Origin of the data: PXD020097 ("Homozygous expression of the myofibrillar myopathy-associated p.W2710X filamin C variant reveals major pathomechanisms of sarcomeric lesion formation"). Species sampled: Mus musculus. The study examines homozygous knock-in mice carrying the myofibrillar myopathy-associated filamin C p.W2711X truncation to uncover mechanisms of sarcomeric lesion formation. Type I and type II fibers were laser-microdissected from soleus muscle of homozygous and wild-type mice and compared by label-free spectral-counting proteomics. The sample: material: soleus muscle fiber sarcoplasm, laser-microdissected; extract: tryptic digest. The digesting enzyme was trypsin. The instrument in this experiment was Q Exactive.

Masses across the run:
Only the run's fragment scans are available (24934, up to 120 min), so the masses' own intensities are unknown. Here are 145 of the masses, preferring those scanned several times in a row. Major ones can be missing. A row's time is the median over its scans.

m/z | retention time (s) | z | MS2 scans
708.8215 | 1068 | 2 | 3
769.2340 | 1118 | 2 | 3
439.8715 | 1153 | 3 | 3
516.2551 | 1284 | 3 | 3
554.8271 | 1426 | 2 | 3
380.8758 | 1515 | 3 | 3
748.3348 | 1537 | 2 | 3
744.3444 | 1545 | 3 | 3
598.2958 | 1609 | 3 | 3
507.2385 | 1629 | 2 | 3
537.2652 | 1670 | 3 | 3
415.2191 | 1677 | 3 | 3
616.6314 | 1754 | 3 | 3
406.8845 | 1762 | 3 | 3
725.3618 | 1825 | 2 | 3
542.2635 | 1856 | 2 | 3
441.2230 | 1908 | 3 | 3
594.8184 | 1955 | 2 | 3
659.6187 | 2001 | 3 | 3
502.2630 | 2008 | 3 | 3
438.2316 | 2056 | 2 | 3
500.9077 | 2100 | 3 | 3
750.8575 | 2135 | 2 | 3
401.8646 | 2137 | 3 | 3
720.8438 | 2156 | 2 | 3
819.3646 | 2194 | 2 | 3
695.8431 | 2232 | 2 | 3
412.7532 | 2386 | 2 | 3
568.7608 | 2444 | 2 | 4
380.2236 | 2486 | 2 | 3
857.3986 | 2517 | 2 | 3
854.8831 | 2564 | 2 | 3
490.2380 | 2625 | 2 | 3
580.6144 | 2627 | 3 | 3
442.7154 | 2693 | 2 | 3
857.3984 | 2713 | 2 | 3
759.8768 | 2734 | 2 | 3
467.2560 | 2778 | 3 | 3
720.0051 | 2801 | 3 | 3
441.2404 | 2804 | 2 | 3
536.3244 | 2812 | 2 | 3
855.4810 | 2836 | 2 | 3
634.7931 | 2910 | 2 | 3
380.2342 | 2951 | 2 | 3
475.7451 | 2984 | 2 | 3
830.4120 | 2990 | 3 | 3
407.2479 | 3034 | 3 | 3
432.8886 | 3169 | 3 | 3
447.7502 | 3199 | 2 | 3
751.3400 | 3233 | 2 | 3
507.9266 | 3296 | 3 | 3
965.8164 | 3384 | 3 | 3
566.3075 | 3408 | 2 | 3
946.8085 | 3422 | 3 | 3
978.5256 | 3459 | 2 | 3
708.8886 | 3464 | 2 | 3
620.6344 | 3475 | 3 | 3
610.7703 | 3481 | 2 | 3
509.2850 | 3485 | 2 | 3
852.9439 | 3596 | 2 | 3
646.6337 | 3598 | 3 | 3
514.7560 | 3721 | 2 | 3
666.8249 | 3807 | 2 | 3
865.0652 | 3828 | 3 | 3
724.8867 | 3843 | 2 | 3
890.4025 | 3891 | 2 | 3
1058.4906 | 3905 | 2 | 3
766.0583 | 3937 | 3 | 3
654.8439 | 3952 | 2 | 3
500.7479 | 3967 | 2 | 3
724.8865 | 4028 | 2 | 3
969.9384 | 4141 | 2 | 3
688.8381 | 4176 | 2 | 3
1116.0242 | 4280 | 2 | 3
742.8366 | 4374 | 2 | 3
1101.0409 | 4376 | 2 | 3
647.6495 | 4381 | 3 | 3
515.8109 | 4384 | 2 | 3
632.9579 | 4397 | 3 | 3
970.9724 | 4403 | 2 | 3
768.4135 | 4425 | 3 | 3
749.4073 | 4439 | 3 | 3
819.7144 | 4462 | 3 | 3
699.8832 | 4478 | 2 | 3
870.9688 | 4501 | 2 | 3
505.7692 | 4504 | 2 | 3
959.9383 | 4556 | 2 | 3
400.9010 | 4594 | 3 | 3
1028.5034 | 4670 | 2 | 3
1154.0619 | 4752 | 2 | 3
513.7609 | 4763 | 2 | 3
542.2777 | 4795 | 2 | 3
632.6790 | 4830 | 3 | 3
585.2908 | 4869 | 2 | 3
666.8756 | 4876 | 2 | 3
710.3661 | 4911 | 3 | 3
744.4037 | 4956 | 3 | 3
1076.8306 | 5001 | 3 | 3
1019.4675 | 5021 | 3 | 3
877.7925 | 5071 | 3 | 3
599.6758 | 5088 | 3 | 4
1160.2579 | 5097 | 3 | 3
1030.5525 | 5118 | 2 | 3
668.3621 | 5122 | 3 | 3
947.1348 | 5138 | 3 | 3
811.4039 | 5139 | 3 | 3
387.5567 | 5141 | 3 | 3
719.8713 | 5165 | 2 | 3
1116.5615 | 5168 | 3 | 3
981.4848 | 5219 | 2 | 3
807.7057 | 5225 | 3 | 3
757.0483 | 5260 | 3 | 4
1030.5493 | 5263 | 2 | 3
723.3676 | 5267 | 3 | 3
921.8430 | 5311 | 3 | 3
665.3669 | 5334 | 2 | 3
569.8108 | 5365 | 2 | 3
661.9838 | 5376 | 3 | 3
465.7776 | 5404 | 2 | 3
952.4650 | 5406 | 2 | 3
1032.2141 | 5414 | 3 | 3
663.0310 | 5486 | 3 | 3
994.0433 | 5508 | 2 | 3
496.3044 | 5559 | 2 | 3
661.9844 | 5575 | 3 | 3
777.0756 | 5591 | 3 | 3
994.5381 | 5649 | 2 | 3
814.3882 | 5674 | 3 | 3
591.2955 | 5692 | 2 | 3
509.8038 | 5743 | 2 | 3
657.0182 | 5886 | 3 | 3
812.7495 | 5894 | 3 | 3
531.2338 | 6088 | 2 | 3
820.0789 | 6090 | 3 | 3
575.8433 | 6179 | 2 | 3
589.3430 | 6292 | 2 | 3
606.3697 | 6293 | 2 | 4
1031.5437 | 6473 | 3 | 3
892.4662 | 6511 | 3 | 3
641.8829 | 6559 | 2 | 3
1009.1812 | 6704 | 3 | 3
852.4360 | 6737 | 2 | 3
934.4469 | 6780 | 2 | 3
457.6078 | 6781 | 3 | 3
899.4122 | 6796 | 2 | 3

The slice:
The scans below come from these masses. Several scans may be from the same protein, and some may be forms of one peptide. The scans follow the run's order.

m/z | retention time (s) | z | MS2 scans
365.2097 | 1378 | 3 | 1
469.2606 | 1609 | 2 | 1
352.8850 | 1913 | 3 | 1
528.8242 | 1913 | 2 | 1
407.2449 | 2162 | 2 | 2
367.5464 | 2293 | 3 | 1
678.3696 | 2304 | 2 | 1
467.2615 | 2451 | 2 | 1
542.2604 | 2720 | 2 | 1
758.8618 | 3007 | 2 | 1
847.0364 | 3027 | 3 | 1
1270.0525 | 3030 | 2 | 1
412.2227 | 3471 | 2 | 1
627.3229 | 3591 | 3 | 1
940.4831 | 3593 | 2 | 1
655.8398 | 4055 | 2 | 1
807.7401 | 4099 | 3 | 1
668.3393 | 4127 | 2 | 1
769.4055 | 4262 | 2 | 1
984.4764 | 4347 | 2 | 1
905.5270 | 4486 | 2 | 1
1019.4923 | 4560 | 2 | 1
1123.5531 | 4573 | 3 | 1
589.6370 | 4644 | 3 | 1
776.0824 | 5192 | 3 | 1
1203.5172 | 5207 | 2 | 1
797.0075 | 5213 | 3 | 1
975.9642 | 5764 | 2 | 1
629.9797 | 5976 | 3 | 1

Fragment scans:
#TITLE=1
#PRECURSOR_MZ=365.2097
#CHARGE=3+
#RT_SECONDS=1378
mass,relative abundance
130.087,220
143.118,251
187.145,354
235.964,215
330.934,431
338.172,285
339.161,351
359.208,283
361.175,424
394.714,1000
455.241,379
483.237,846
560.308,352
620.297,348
Annotated peaks: {"y3 2+ +LIK": 187.15, "b3 +RYY": 483.24, "b4 +H": 620.30, "b5 2+ +T": 361.18, "y1-NH3": 130.09, "a3": 455.24, "precursor-H2O 3+": 359.21}
Shortlist:
1. RYYHTLIK | 0.90

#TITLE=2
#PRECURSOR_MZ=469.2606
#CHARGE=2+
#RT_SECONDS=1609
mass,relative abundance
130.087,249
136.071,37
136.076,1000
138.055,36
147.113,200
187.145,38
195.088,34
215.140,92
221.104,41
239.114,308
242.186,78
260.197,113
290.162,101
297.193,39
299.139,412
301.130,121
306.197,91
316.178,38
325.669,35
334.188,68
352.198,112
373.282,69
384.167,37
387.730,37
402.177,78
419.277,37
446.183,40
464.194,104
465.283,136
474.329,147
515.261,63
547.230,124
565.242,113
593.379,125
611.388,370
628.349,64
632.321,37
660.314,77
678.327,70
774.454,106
Annotated peaks: {"y1 +K": 147.11, "y2 +I": 260.20, "y3 +L": 373.28, "y4 +T": 474.33, "y5 +H": 611.39, "y5 2+": 306.20, "y6 +Y": 774.45, "y6 2+": 387.73, "b3 +YYH": 464.19, "b4 +T": 565.24, "b5 +L": 678.33, "y1-NH3": 130.09, "y2-H2O": 242.19, "y5-H2O": 593.38, "y5-H2O 2+": 297.19, "b3-H2O": 446.18, "b4-H2O": 547.23, "b5-H2O": 660.31, "a2": 299.14, "TL-CO internal": 187.15, "TL internal": 215.14, "HT-H2O internal": 221.10, "HT internal": 239.11, "YH internal": 301.13, "HTL-H2O internal": 334.19, "HTL internal": 352.20, "YHT-H2O internal": 384.17, "YHT internal": 402.18, "HTLI internal": 465.28, "YHTL internal": 515.26, "imm. Y": 136.08}
Shortlist:
1. YYHTLIK | 0.99

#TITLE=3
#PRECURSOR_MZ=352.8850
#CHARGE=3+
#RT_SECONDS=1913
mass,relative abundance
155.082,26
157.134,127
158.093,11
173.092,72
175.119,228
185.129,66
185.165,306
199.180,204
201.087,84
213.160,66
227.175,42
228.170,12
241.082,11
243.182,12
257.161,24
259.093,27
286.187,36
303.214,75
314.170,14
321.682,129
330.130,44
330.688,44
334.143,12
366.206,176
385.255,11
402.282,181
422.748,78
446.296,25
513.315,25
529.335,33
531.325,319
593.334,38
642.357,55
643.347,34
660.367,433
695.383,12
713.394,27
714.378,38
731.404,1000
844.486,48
Annotated peaks: {"y1 +R": 175.12, "y2 +K": 303.21, "y3 +V": 402.28, "y4 +E": 531.33, "y5 +E": 660.37, "y5 2+": 330.69, "y6 +A": 731.40, "y6 2+": 366.21, "y7 +I": 844.49, "y7 2+": 422.75, "b2 +VL": 213.16, "y1-NH3": 158.09, "y2-NH3": 286.19, "y3-NH3": 385.26, "y4-H2O": 513.32, "y4-H2O 2+": 257.16, "y5-H2O": 642.36, "y5-NH3": 643.35, "y5-H2O 2+": 321.68, "y6-H2O": 713.39, "y6-NH3": 714.38, "a2": 185.17, "IA-CO internal": 157.13, "AE-CO internal": 173.09, "IA internal": 185.13, "LI-CO internal": 199.18, "AE internal": 201.09, "LI internal": 227.18, "VK internal": 228.17, "EE-H2O internal": 241.08, "EE internal": 259.09, "IAE internal": 314.17, "AEE internal": 330.13}
Shortlist:
1. VLIAEEVKR | 0.99

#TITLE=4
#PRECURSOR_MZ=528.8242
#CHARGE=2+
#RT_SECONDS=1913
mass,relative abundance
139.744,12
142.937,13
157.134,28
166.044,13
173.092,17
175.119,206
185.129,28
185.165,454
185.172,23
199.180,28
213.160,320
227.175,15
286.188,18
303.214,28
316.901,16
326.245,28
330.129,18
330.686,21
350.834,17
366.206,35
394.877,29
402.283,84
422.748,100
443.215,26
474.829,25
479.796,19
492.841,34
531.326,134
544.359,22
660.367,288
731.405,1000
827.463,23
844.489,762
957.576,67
Same neutral mass as scan 3, at another charge and at about the same time. The peaks in common include that scan's y3, y4, y5, y5 2+, y6, y6 2+, y7 and y7 2+.
Annotated peaks: {"y1 +R": 175.12, "y2 +K": 303.21, "y3 +V": 402.28, "y4 +E": 531.33, "y5 +E": 660.37, "y5 2+": 330.69, "y6 +A": 731.41, "y6 2+": 366.21, "y7 +I": 844.49, "y7 2+": 422.75, "y8 +L": 957.58, "b2 +VL": 213.16, "b3 +I": 326.25, "y2-NH3": 286.19, "y7-NH3": 827.46, "a2": 185.17, "IA-CO internal": 157.13, "IA internal": 185.13, "LI-CO internal": 199.18, "LI internal": 227.18, "AEE internal": 330.13, "IAEE internal": 443.22}
Shortlist:
1. VLIAEEVKR | 0.99

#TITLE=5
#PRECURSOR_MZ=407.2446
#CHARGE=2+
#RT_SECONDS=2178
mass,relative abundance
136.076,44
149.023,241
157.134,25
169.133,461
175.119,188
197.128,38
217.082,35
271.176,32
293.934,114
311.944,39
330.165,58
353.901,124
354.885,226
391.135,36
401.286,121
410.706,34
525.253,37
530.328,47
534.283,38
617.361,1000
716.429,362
Annotated peaks: {"y1 +R": 175.12, "y3 +LI": 401.29, "y4 +E": 530.33, "y5 +S": 617.36, "y6 +V": 716.43, "b2 +PV": 197.13, "y2-NH3": 271.18, "a2": 169.13, "SE internal": 217.08, "SEL internal": 330.17}
Shortlist:
1. PVSELIR | 0.99

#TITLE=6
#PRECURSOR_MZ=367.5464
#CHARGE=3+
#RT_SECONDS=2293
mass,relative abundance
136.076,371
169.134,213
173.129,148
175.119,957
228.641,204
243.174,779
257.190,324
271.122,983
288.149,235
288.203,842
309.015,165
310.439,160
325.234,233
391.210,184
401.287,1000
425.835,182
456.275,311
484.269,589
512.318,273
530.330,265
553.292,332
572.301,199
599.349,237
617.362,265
Against scan 5, the neutral mass is about 287.14 Da heavier. Recurring here: scan 5's y1, y3, y4 and y5. Shifted by that mass: scan 5's b2 to 484.27 (b4 here).
Annotated peaks: {"y1 +R": 175.12, "y2 +I": 288.20, "y3 +L": 401.29, "y4 +E": 530.33, "y5 +S": 617.36, "b2 +MR": 288.15, "b4 +PV": 484.27, "y4-H2O": 512.32, "y5-H2O": 599.35, "b2-NH3": 271.12, "b5-H2O": 553.29, "a4": 456.28}
Shortlist:
1. MRPVSELIR | 0.99

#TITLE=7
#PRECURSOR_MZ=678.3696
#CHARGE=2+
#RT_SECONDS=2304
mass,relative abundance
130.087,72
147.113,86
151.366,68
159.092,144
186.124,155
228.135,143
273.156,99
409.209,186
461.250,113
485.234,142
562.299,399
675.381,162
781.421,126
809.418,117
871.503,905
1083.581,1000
Annotated peaks: {"y1 +K": 147.11, "y3 +WQ": 461.25, "y4 +T": 562.30, "y5 +I": 675.38, "y7 +PV": 871.50, "y9 +PD": 1083.58, "b3 +SGK": 273.16, "b5 +PD": 485.23, "y1-NH3": 130.09, "GK internal": 186.12, "PDPV internal": 409.21, "imm. W": 159.09}
Shortlist:
1. SGKPDPVITWQK | 0.99

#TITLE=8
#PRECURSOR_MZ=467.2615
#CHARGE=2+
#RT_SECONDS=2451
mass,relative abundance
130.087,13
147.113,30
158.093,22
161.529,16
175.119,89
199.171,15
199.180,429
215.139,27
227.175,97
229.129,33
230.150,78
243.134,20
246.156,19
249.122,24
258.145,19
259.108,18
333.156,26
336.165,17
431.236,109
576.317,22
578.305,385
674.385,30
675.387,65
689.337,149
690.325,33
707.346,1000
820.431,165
Annotated peaks: {"y1 +R": 175.12, "y2 +A": 246.16, "y4 +GQ": 431.24, "y5 +F": 578.31, "y6 +E": 707.35, "y7 +I": 820.43, "b2 +II": 227.18, "y1-NH3": 158.09, "y2-NH3": 229.13, "y6-H2O": 689.34, "y6-NH3": 690.33, "a2": 199.18, "IE-CO internal": 215.14, "IE internal": 243.13, "FGQ internal": 333.16}
Shortlist:
1. IIEFGQAR | 0.99

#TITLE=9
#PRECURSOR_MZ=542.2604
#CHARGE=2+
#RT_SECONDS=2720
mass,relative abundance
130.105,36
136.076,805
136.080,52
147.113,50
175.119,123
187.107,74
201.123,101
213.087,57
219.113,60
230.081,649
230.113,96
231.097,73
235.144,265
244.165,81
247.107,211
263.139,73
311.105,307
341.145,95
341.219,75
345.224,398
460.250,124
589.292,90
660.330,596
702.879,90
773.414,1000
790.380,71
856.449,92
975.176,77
Annotated peaks: {"y1 +R": 175.12, "y3 +LG": 345.22, "y4 +D": 460.25, "y5 +E": 589.29, "y6 +A": 660.33, "y7 +I": 773.41, "b2 +YM[Oxidation]": 311.11, "y8-CH4SO": 856.45, "b2-CH4SO": 247.11, "imm. Y": 136.08}
Shortlist:
1. YM[Oxidation]IAEDLGR | 0.99

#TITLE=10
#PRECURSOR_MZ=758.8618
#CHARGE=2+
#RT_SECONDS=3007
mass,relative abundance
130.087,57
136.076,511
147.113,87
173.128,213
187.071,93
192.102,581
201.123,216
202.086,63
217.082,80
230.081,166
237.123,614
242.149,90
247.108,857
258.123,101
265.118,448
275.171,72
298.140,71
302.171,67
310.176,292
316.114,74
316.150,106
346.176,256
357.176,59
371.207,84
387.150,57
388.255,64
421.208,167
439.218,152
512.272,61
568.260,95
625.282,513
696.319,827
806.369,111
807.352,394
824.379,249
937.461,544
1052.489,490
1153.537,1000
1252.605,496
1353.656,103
Annotated peaks: {"y1 +K": 147.11, "y2 +Y": 310.18, "y3 +E": 439.22, "y4 +E": 568.26, "y5 +G": 625.28, "y6 +A": 696.32, "y7 +Q": 824.38, "y8 +L": 937.46, "y9 +D": 1052.49, "y10 +T": 1153.54, "y11 +V": 1252.61, "y12 +T": 1353.66, "b2 +YT": 265.12, "y1-NH3": 130.09, "y3-H2O": 421.21, "y7-H2O": 806.37, "y7-NH3": 807.35, "b2-H2O": 247.11, "b3-H2O": 346.18, "a2": 237.12, "TV-CO internal": 173.13, "GE internal": 187.07, "TV internal": 201.12, "TD internal": 217.08, "LQ internal": 242.15, "VTD-H2O internal": 298.14, "TVT internal": 302.17, "GEE internal": 316.11, "VTD internal": 316.15, "DLQ internal": 357.18, "AGEE internal": 387.15, "imm. Y": 136.08}
Shortlist:
1. YTVTDLQAGEEYK | 0.99

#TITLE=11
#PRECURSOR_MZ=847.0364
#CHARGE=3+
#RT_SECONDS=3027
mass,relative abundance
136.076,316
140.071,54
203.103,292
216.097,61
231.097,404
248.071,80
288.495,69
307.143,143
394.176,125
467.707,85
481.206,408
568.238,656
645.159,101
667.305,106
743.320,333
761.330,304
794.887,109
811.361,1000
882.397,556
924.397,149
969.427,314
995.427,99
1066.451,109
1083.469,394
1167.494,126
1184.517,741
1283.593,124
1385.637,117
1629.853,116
Annotated peaks: {"y2 +C[Carbamidomethyl]K": 307.14, "y3 +S": 394.18, "y4 +S": 481.21, "y5 +S": 568.24, "y6 +V": 667.31, "y8 +GS": 811.36, "y9 +A": 882.40, "y10 +S": 969.43, "y11 +N": 1083.47, "y12 +T": 1184.52, "y13 +V": 1283.59, "b2 +TE": 231.10, "b8": 761.33, "b9 +Y": 924.40, "b10 +A": 995.43, "y11-NH3": 1066.45, "y12-NH3": 1167.49, "b8-H2O": 743.32, "a2": 203.10, "TN internal": 216.10, "SC[Carbamidomethyl] internal": 248.07, "imm. Y": 136.08}
Shortlist:
1. TETSDGGLYAC[Carbamidomethyl]TVTNSAGSVSSSC[Carbamidomethyl]K | 0.99

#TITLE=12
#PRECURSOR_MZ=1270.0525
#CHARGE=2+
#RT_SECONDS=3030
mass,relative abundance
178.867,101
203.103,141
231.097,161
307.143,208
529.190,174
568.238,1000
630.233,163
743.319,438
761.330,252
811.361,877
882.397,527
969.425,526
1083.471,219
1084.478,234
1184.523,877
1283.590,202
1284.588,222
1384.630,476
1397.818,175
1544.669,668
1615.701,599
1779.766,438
The same neutral mass as scan 11, in a different charge state and at about the same time. Shared peaks include scan 11's y2, y5, y8, y9, y10, y11, y12 and y13.
Annotated peaks: {"y2 +C[Carbamidomethyl]K": 307.14, "y5 +SSS": 568.24, "y8 +GSV": 811.36, "y9 +A": 882.40, "y10 +S": 969.43, "y11 +N": 1083.47, "y12 +T": 1184.52, "y13 +V": 1283.59, "y14 +T": 1384.63, "y15 +C[Carbamidomethyl]": 1544.67, "y16 +A": 1615.70, "b2 +TE": 231.10, "b8": 761.33, "b7-H2O": 630.23, "b8-H2O": 743.32, "a2": 203.10, "y11 M+1": 1084.48, "y13 M+1": 1284.59}
Shortlist:
1. TETSDGGLYAC[Carbamidomethyl]TVTNSAGSVSSSC[Carbamidomethyl]K | 0.99

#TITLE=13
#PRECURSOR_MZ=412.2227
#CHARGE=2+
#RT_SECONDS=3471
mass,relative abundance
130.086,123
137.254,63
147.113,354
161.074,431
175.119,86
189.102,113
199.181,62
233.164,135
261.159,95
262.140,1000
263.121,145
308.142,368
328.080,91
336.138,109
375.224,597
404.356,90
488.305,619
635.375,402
Annotated peaks: {"y1 +K": 147.11, "y2 +D": 262.14, "y3 +L": 375.22, "y4 +L": 488.31, "y5 +F": 635.38, "b3 +MGF": 336.14, "y1-NH3": 130.09, "a2": 161.07, "a3": 308.14, "FL-CO internal": 233.16, "FL internal": 261.16}
Shortlist:
1. MGFLLDK | 0.99

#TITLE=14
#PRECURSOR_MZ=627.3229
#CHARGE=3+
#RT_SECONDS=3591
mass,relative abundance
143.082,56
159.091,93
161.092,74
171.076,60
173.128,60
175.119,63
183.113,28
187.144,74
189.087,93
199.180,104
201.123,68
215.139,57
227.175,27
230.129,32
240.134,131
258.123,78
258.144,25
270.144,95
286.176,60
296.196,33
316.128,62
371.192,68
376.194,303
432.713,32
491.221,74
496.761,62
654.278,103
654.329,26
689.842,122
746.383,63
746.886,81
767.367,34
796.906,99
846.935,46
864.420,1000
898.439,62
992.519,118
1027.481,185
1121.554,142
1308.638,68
Annotated peaks: {"y1 +R": 175.12, "y4 +GGS": 376.19, "y5 +D": 491.22, "y6 +Y": 654.28, "y7 +L": 767.37, "y8 +P": 864.42, "y8 2+": 432.71, "y9 +K": 992.52, "y9 2+": 496.76, "y10 +E": 1121.55, "y12 2+ +AW": 689.84, "y13 2+ +L": 746.38, "y14 2+ +T": 796.91, "b2 +ST": 189.09, "b2-H2O": 171.08, "b3-H2O": 270.14, "b4-H2O": 371.19, "a2": 161.09, "TV-CO internal": 173.13, "TV-H2O internal": 183.11, "TL-CO internal": 187.14, "TV internal": 201.12, "TL internal": 215.14, "AW-CO internal": 230.13, "EK-H2O internal": 240.13, "AW internal": 258.12, "EK internal": 258.14, "TLA internal": 286.18, "WE internal": 316.13, "imm. W": 159.09, "y13 2+ M+1": 746.89}
Shortlist:
1. STVTLAWEKPLYDGGSR | 0.99

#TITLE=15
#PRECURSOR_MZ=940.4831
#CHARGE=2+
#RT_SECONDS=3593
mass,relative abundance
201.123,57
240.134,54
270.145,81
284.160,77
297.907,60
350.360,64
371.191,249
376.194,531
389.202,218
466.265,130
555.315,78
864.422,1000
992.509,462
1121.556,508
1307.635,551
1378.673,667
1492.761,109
The same neutral mass as scan 14, at another charge and at about the same time. The peaks in common include scan 14's y4, y8, y9 and y10.
Annotated peaks: {"y4": 376.19, "y8": 864.42, "y9 +K": 992.51, "y10 +E": 1121.56, "y11 +W": 1307.64, "y12 +A": 1378.67, "b4": 389.20, "b3-H2O": 270.15, "b4-H2O": 371.19, "b6-H2O": 555.32, "TV internal": 201.12}
Shortlist:
1. STVTLAWEKPLYDGGSR | 0.90

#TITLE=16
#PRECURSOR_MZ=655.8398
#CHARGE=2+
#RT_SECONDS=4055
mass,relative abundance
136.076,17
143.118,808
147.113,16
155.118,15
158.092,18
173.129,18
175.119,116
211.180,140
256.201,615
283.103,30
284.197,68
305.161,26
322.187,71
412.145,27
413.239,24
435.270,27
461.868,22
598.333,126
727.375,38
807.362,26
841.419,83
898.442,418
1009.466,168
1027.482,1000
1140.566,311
Annotated peaks: {"y1 +R": 175.12, "y2 +F": 322.19, "y6": 841.42, "y7 +G": 898.44, "y8 +E": 1027.48, "y9 +I": 1140.57, "b3 +GLI": 284.20, "b4 +E": 413.24, "y1-NH3": 158.09, "y2-NH3": 305.16, "y8-H2O": 1009.47, "a2": 143.12, "a3": 256.20, "imm. Y": 136.08}
Shortlist:
1. GLIEGLDYQFR | 0.99

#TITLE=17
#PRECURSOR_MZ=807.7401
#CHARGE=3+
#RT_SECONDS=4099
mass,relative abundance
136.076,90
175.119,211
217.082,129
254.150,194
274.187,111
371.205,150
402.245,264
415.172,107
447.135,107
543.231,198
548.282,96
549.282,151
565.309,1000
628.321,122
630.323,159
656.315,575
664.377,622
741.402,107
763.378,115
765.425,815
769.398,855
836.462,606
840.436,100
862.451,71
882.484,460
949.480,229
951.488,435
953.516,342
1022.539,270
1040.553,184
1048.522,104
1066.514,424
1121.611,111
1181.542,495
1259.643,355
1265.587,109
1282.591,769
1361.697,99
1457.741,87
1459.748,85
Annotated peaks: {"y1 +R": 175.12, "y2 +V": 274.19, "y3 +Q": 402.25, "y4 +Y": 565.31, "y5 +V": 664.38, "y6 +T": 765.43, "y7 +A": 836.46, "y8 +D": 951.49, "y9 +D": 1066.51, "y10 +D": 1181.54, "y11 +T": 1282.59, "b4": 415.17, "b5 +Q": 543.23, "b6 +L": 656.32, "b7 +I": 769.40, "b8 +I": 882.48, "b9 +A": 953.52, "b10 +S": 1040.55, "y4-NH3": 548.28, "b10-H2O": 1022.54, "b11-H2O": 1121.61, "a6": 628.32, "a7": 741.40, "TD internal": 217.08, "TDDD internal": 447.14, "imm. Y": 136.08}
Shortlist:
1. GGYHQLIIASVTDDDATVYQVR | 0.99

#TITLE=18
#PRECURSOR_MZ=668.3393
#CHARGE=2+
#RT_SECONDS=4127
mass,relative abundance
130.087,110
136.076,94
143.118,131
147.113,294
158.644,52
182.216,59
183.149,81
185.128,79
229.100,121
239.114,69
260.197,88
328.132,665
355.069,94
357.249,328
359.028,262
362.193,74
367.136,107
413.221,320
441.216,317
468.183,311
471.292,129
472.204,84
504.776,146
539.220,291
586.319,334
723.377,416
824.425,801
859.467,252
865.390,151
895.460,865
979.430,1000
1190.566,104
Annotated peaks: {"y1 +K": 147.11, "y2 +L": 260.20, "y3 +P": 357.25, "y4 +N": 471.29, "y5 +D": 586.32, "y6 +H": 723.38, "y6 2+": 362.19, "y7 +T": 824.43, "y8 +A": 895.46, "y9 2+ +L": 504.78, "b3 +C[Pyro-carbamidomethyl]LA": 328.13, "b4 +L": 441.22, "b8": 865.39, "b9 +N": 979.43, "y1-NH3": 130.09, "a2": 229.10, "a4": 413.22, "LA internal": 185.13, "TH internal": 239.11, "HDN internal": 367.14, "THDN internal": 468.18}
Shortlist:
1. C[Pyro-carbamidomethyl]LALATHDNPLK | 0.70

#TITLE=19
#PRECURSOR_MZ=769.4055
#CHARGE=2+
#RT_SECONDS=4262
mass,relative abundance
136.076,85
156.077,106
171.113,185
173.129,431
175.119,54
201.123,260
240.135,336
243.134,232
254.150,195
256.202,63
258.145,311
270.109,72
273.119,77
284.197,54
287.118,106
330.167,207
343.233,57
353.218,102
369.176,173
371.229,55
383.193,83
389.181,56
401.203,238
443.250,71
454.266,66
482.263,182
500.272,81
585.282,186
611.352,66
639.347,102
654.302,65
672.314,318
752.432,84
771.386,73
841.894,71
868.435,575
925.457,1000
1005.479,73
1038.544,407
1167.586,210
Annotated peaks: {"y1 +H": 156.08, "y2 +M": 287.12, "y5 +GQI": 585.28, "y6 +S": 672.31, "y7 +V": 771.39, "y8 +P": 868.44, "y9 +G": 925.46, "y10 +I": 1038.54, "y11 +E": 1167.59, "b2 +VA": 171.11, "b3 +S": 258.15, "b4 +I": 371.23, "b5 +E": 500.27, "y6-H2O": 654.30, "b3-H2O": 240.14, "b4-H2O": 353.22, "b5-H2O": 482.26, "a4": 343.23, "SI-CO internal": 173.13, "SI internal": 201.12, "IE internal": 243.13, "GPV internal": 254.15, "SGQ internal": 273.12, "SIE internal": 330.17, "ASIE internal": 401.20, "SIEI internal": 443.25}
Shortlist:
1. VASIEIGPVSGQIMH | 0.99

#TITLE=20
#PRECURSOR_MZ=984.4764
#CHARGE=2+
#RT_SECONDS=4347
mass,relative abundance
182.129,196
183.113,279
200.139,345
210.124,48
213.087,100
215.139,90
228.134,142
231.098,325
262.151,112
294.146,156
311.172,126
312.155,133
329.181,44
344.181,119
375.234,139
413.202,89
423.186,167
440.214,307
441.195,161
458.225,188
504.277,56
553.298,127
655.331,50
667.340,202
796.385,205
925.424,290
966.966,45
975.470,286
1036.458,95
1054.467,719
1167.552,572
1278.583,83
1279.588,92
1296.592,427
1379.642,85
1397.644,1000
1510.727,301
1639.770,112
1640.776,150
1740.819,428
Annotated peaks: {"y2 +SR": 262.15, "y3 +I": 375.23, "y4 +E": 504.28, "y5 +Y": 667.34, "y6 +E": 796.39, "y7 +E": 925.42, "y8 +E": 1054.47, "y9 +I": 1167.55, "y10 +E": 1296.59, "y11 +T": 1397.64, "y12 +I": 1510.73, "y13 +E": 1639.77, "y14 +T": 1740.82, "b2 +QV": 228.13, "b3 +T": 329.18, "b4 +E": 458.23, "y8-H2O": 1036.46, "y10-H2O": 1278.58, "y11-H2O": 1379.64, "b2-H2O": 210.12, "b3-H2O": 311.17, "b3-NH3": 312.16, "b4-H2O": 440.21, "b4-NH3": 441.20, "b5-H2O": 553.30, "b6-NH3": 655.33, "a2": 200.14, "precursor-H2O 2+": 975.47, "TE-H2O internal": 213.09, "IT internal": 215.14, "TE internal": 231.10, "TEI internal": 344.18, "y10-H2O M+1": 1279.59, "y13 M+1": 1640.78}
Shortlist:
1. QVTEITEIEEEYEISR | 0.99

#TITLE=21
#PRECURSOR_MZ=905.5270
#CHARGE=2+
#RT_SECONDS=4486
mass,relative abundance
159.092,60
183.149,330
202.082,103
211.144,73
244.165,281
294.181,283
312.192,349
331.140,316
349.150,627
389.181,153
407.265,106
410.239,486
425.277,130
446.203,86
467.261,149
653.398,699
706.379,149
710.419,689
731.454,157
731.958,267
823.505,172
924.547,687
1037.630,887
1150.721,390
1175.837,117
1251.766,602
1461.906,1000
Annotated peaks: {"y2 +PK": 244.17, "y6": 653.40, "y7 +G": 710.42, "y8 +L": 823.51, "y9 +T": 924.55, "y10 +I": 1037.63, "y11 +I": 1150.72, "y12 +T": 1251.77, "y14 +PI": 1461.91, "y14 2+": 731.45, "b2 +NS": 202.08, "b3 +F": 349.15, "b4 +P": 446.20, "b3-H2O": 331.14, "PI-CO internal": 183.15, "PI internal": 211.14, "PIT-H2O internal": 294.18, "PIT internal": 312.19, "PPSK internal": 410.24, "PITI internal": 425.28, "y14 2+ M+1": 731.96}
Shortlist:
1. NSFPITIITLGPPSKPK | 0.99

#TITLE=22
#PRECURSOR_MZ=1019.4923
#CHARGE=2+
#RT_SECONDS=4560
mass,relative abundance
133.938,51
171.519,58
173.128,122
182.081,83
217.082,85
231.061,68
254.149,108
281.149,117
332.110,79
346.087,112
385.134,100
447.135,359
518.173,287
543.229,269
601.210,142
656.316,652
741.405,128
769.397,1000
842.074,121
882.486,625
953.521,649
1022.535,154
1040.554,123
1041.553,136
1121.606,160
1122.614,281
Relative to scan 17, this peptide measures about 383.23 Da lighter. Recurring here: that scan's b5, b6, b7, b8, b9 and b10. Shifted by that mass: that scan's y4 to 182.08 (y1 here), y5 to 281.15 (y2 here).
Annotated peaks: {"y1 +Y": 182.08, "y2 +V": 281.15, "b5": 543.23, "b6 +L": 656.32, "b7 +I": 769.40, "b8 +I": 882.49, "b9 +A": 953.52, "b10 +S": 1040.55, "b10-H2O": 1022.54, "b11-H2O": 1121.61, "a7": 741.41, "TD internal": 217.08, "DD internal": 231.06, "TDD internal": 332.11, "DDD internal": 346.09, "TDDD internal": 447.14, "b10 M+1": 1041.55}
Shortlist:
1. GGYHQLIIASVTDDDATVY | 0.90

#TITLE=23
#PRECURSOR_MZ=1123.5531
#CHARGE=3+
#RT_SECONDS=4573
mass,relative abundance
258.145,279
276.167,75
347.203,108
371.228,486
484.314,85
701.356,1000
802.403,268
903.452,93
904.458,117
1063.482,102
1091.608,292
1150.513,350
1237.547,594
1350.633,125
Annotated peaks: {"y2 +TR": 276.17, "y3 +A": 347.20, "y6 +PQE": 701.36, "y7 +T": 802.40, "y8 +T": 903.45, "y9 +C[Carbamidomethyl]": 1063.48, "y10 +S": 1150.51, "y11 +S": 1237.55, "y12 +L": 1350.63, "b3 +SAV": 258.15, "b4 +L": 371.23, "b5 +I": 484.31}
Shortlist:
1. SAVLISSKPGC[Carbamidomethyl]FVAGADINMLSSC[Carbamidomethyl]TTPQEATR | 0.90

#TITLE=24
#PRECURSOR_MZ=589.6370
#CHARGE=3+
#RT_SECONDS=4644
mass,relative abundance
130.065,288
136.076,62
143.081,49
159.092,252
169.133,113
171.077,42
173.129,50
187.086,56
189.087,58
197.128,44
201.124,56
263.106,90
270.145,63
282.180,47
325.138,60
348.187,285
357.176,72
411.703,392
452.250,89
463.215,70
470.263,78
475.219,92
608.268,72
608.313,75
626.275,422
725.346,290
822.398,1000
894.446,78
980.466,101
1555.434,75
Annotated peaks: {"y4": 348.19, "y5 +D": 463.22, "y6 +Y": 626.28, "y7 +V": 725.35, "y8 +P": 822.40, "y8 2+": 411.70, "y10 +SA": 980.47, "b2 +ST": 189.09, "y6-H2O": 608.27, "b2-H2O": 171.08, "b3-H2O": 270.15, "b4-H2O": 357.18, "b5-H2O": 470.26, "PV-CO internal": 169.13, "TV-CO internal": 173.13, "PV internal": 197.13, "TV internal": 201.12, "PVYD internal": 475.22, "imm. Y": 136.08, "imm. W": 159.09}
Shortlist:
1. STVSLIWSAPVYDGGSK | 0.90

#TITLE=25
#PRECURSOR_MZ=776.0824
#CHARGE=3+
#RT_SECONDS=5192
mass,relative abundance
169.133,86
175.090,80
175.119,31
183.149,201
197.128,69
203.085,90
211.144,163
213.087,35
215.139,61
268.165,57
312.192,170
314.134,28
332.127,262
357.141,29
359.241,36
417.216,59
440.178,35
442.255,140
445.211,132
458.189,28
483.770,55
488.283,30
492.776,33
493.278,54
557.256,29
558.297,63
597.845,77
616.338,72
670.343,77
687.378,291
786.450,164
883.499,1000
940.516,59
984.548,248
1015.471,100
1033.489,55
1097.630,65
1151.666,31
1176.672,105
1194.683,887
Annotated peaks: {"y1 +R": 175.12, "y3 +AL": 359.24, "y4 +E": 488.28, "y5 +Q": 616.34, "y6 +A": 687.38, "y7 +V": 786.45, "y8 +P": 883.50, "y8 2+": 442.26, "y9 +T": 984.55, "y9 2+": 492.78, "y10 +L": 1097.63, "y11 +P": 1194.68, "y11 2+": 597.85, "b2 +MA": 203.09, "b3 +E": 332.13, "b4 +I": 445.21, "b5 +L": 558.30, "b10": 1033.49, "y9-H2O 2+": 483.77, "y11-H2O": 1176.67, "b10-H2O": 1015.47, "a2": 175.09, "a4": 417.22, "VP-CO internal": 169.13, "PL-CO internal": 183.15, "VP internal": 197.13, "PL internal": 211.14, "LT internal": 215.14, "PVA internal": 268.17, "PLT internal": 312.19}
Shortlist:
1. MAEILSGTETVPLTPVAQEALR | 0.99

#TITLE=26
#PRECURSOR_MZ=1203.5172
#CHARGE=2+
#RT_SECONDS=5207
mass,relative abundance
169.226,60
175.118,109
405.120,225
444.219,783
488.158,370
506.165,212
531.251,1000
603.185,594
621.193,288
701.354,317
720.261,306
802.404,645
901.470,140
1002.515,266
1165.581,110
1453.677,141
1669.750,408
Annotated peaks: {"y1 +R": 175.12, "y4 +PGD": 444.22, "y5 +S": 531.25, "y7 +GL": 701.35, "y8 +T": 802.40, "y9 +V": 901.47, "y10 +T": 1002.52, "y11 +Y": 1165.58, "y13 +C[Carbamidomethyl]Q": 1453.68, "y15 +SE": 1669.75, "b3-NH3": 405.12, "b4-NH3": 506.17, "b5-NH3": 621.19, "b6-NH3": 720.26}
Shortlist:
1. C[Carbamidomethyl]NFTDVSEC[Carbamidomethyl]QYTVTGLSPGDR | 0.99

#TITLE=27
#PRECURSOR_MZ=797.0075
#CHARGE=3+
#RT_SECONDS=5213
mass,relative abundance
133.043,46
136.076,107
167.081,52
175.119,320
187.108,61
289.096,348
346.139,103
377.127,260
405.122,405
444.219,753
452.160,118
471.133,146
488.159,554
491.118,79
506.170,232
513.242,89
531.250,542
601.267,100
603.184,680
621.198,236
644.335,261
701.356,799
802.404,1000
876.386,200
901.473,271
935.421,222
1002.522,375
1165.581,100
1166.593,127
Compared with scan 26, the neutral mass is about 17.02 Da lighter. Recurring here: scan 26's y1, y4, y5, y7, y8, y9, y10 and y11.
Annotated peaks: {"y1 +R": 175.12, "y4 +PGD": 444.22, "y5 +S": 531.25, "y6 +L": 644.34, "y7 +G": 701.36, "y8 +T": 802.40, "y9 +V": 901.47, "y10 +T": 1002.52, "y11 +Y": 1165.58, "b3 +C[Carbamidomethyl]N[Ammonia-loss]F": 405.12, "b4 +T": 506.17, "b5 +D": 621.20, "y5-H2O": 513.24, "b4-H2O": 488.16, "b5-H2O": 603.18, "a1": 133.04, "a3": 377.13, "VS internal": 187.11, "C[Carbamidomethyl]Q internal": 289.10, "N[Ammonia-loss]FT internal": 346.14, "C[Carbamidomethyl]QY internal": 452.16, "imm. Y": 136.08, "y11 M+1": 1166.59}
Shortlist:
1. C[Carbamidomethyl]N[Ammonia-loss]FTDVSEC[Carbamidomethyl]QYTVTGLSPGDR | 0.75

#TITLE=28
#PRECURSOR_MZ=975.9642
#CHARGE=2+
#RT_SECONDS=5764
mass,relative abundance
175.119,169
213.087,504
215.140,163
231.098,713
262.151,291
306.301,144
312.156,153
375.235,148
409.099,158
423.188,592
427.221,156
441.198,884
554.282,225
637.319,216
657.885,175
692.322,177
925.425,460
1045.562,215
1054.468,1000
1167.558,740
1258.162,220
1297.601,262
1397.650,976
Against scan 20, this peptide measures about 17.02 Da lighter. The peaks in common include that scan's y2, y3, y7, y8, y9 and y11. Moved by the same mass: that scan's b3 to 312.16, b4 to 441.20.
Annotated peaks: {"y1 +R": 175.12, "y2 +S": 262.15, "y3 +I": 375.24, "y7": 925.43, "y8 +E": 1054.47, "y9 +I": 1167.56, "y11 +TE": 1397.65, "b3 +[Gln->pyro-Glu]-QVT": 312.16, "b4 +E": 441.20, "b5 +I": 554.28, "b4-H2O": 423.19, "b6-H2O": 637.32, "TE-H2O internal": 213.09, "IT internal": 215.14, "TE internal": 231.10}
Shortlist:
1. [Gln->pyro-Glu]-QVTEITEIEEEYEISR | 0.99

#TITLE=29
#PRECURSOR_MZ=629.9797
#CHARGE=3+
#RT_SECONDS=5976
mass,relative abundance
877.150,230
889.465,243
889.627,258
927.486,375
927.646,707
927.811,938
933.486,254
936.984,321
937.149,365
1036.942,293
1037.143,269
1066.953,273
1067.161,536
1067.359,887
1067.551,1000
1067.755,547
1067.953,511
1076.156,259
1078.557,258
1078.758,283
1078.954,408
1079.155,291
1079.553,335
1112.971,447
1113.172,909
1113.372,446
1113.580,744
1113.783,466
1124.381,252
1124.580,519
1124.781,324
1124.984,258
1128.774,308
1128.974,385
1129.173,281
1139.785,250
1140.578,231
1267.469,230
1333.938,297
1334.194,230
Annotated peaks: -
Shortlist: none found

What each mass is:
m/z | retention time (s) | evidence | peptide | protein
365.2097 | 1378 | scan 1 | RYYHTLIK | Ttn
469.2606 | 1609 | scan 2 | YYHTLIK | Ttn
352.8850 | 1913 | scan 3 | VLIAEEVKR | Ttn
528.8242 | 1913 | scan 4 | VLIAEEVKR | Ttn
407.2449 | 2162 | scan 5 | PVSELIR | Ttn
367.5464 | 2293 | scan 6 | MRPVSELIR | Ttn
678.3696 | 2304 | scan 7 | SGKPDPVITWQK | Ttn
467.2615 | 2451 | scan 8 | IIEFGQAR | Ttn
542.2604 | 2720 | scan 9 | YM[Oxidation]IAEDLGR | Ttn
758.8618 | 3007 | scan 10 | YTVTDLQAGEEYK | Ttn
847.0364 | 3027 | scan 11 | TETSDGGLYAC[Carbamidomethyl]TVTNSAGSVSSSC[Carbamidomethyl]K | Ttn
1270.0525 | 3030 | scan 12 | TETSDGGLYAC[Carbamidomethyl]TVTNSAGSVSSSC[Carbamidomethyl]K | Ttn
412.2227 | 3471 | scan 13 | MGFLLDK | Pbxip1
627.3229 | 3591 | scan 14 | STVTLAWEKPLYDGGSR | Ttn
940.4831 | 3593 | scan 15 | STVTLAWEKPLYDGGSR | Ttn
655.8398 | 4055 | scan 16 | GLIEGLDYQFR | Ttn
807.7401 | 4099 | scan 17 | GGYHQLIIASVTDDDATVYQVR | Ttn
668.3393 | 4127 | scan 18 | C[Pyro-carbamidomethyl]LALATHDNPLK (uncertain) | Atp2a2, if the peptide is right
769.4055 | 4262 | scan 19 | VASIEIGPVSGQIMH | Ttn
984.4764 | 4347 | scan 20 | QVTEITEIEEEYEISR | Ttn
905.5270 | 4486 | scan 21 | NSFPITIITLGPPSKPK | Ttn
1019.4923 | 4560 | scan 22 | GGYHQLIIASVTDDDATVY | Ttn
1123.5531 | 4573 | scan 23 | SAVLISSKPGC[Carbamidomethyl]FVAGADINMLSSC[Carbamidomethyl]TTPQEATR | Hadha
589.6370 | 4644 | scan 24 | STVSLIWSAPVYDGGSK | Ttn
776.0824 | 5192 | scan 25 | MAEILSGTETVPLTPVAQEALR | Ttn
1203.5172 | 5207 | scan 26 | C[Carbamidomethyl]NFTDVSEC[Carbamidomethyl]QYTVTGLSPGDR | Ttn
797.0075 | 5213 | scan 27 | C[Carbamidomethyl]N[Ammonia-loss]FTDVSEC[Carbamidomethyl]QYTVTGLSPGDR (uncertain) | Ttn, if the peptide is right
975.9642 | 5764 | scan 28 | [Gln->pyro-Glu]-QVTEITEIEEEYEISR | Ttn
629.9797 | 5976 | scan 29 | unknown | -

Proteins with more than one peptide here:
- Scans 1, 2, 3, 4, 5, 6, 7, 8, 9, 10, 11, 12, 14, 15, 16, 17, 19, 20, 21, 22, 24, 25, 26 and 28: 20 peptides of Titin (Ttn, A2ASS6). These scans cover residues 29434-29450, 29609-29619, 29692-29712, 30102-30114, 30742-30758, 31438-31454, 32771-32792, 32841-32852, 33040-33048, 33178-33185, 33313-33320, 33351-33365, 33703-33724, 34029-34044, 34072-34080, 34703-34727 and 34791-34799 of its 35213 residues. Scan 27 may belong here too.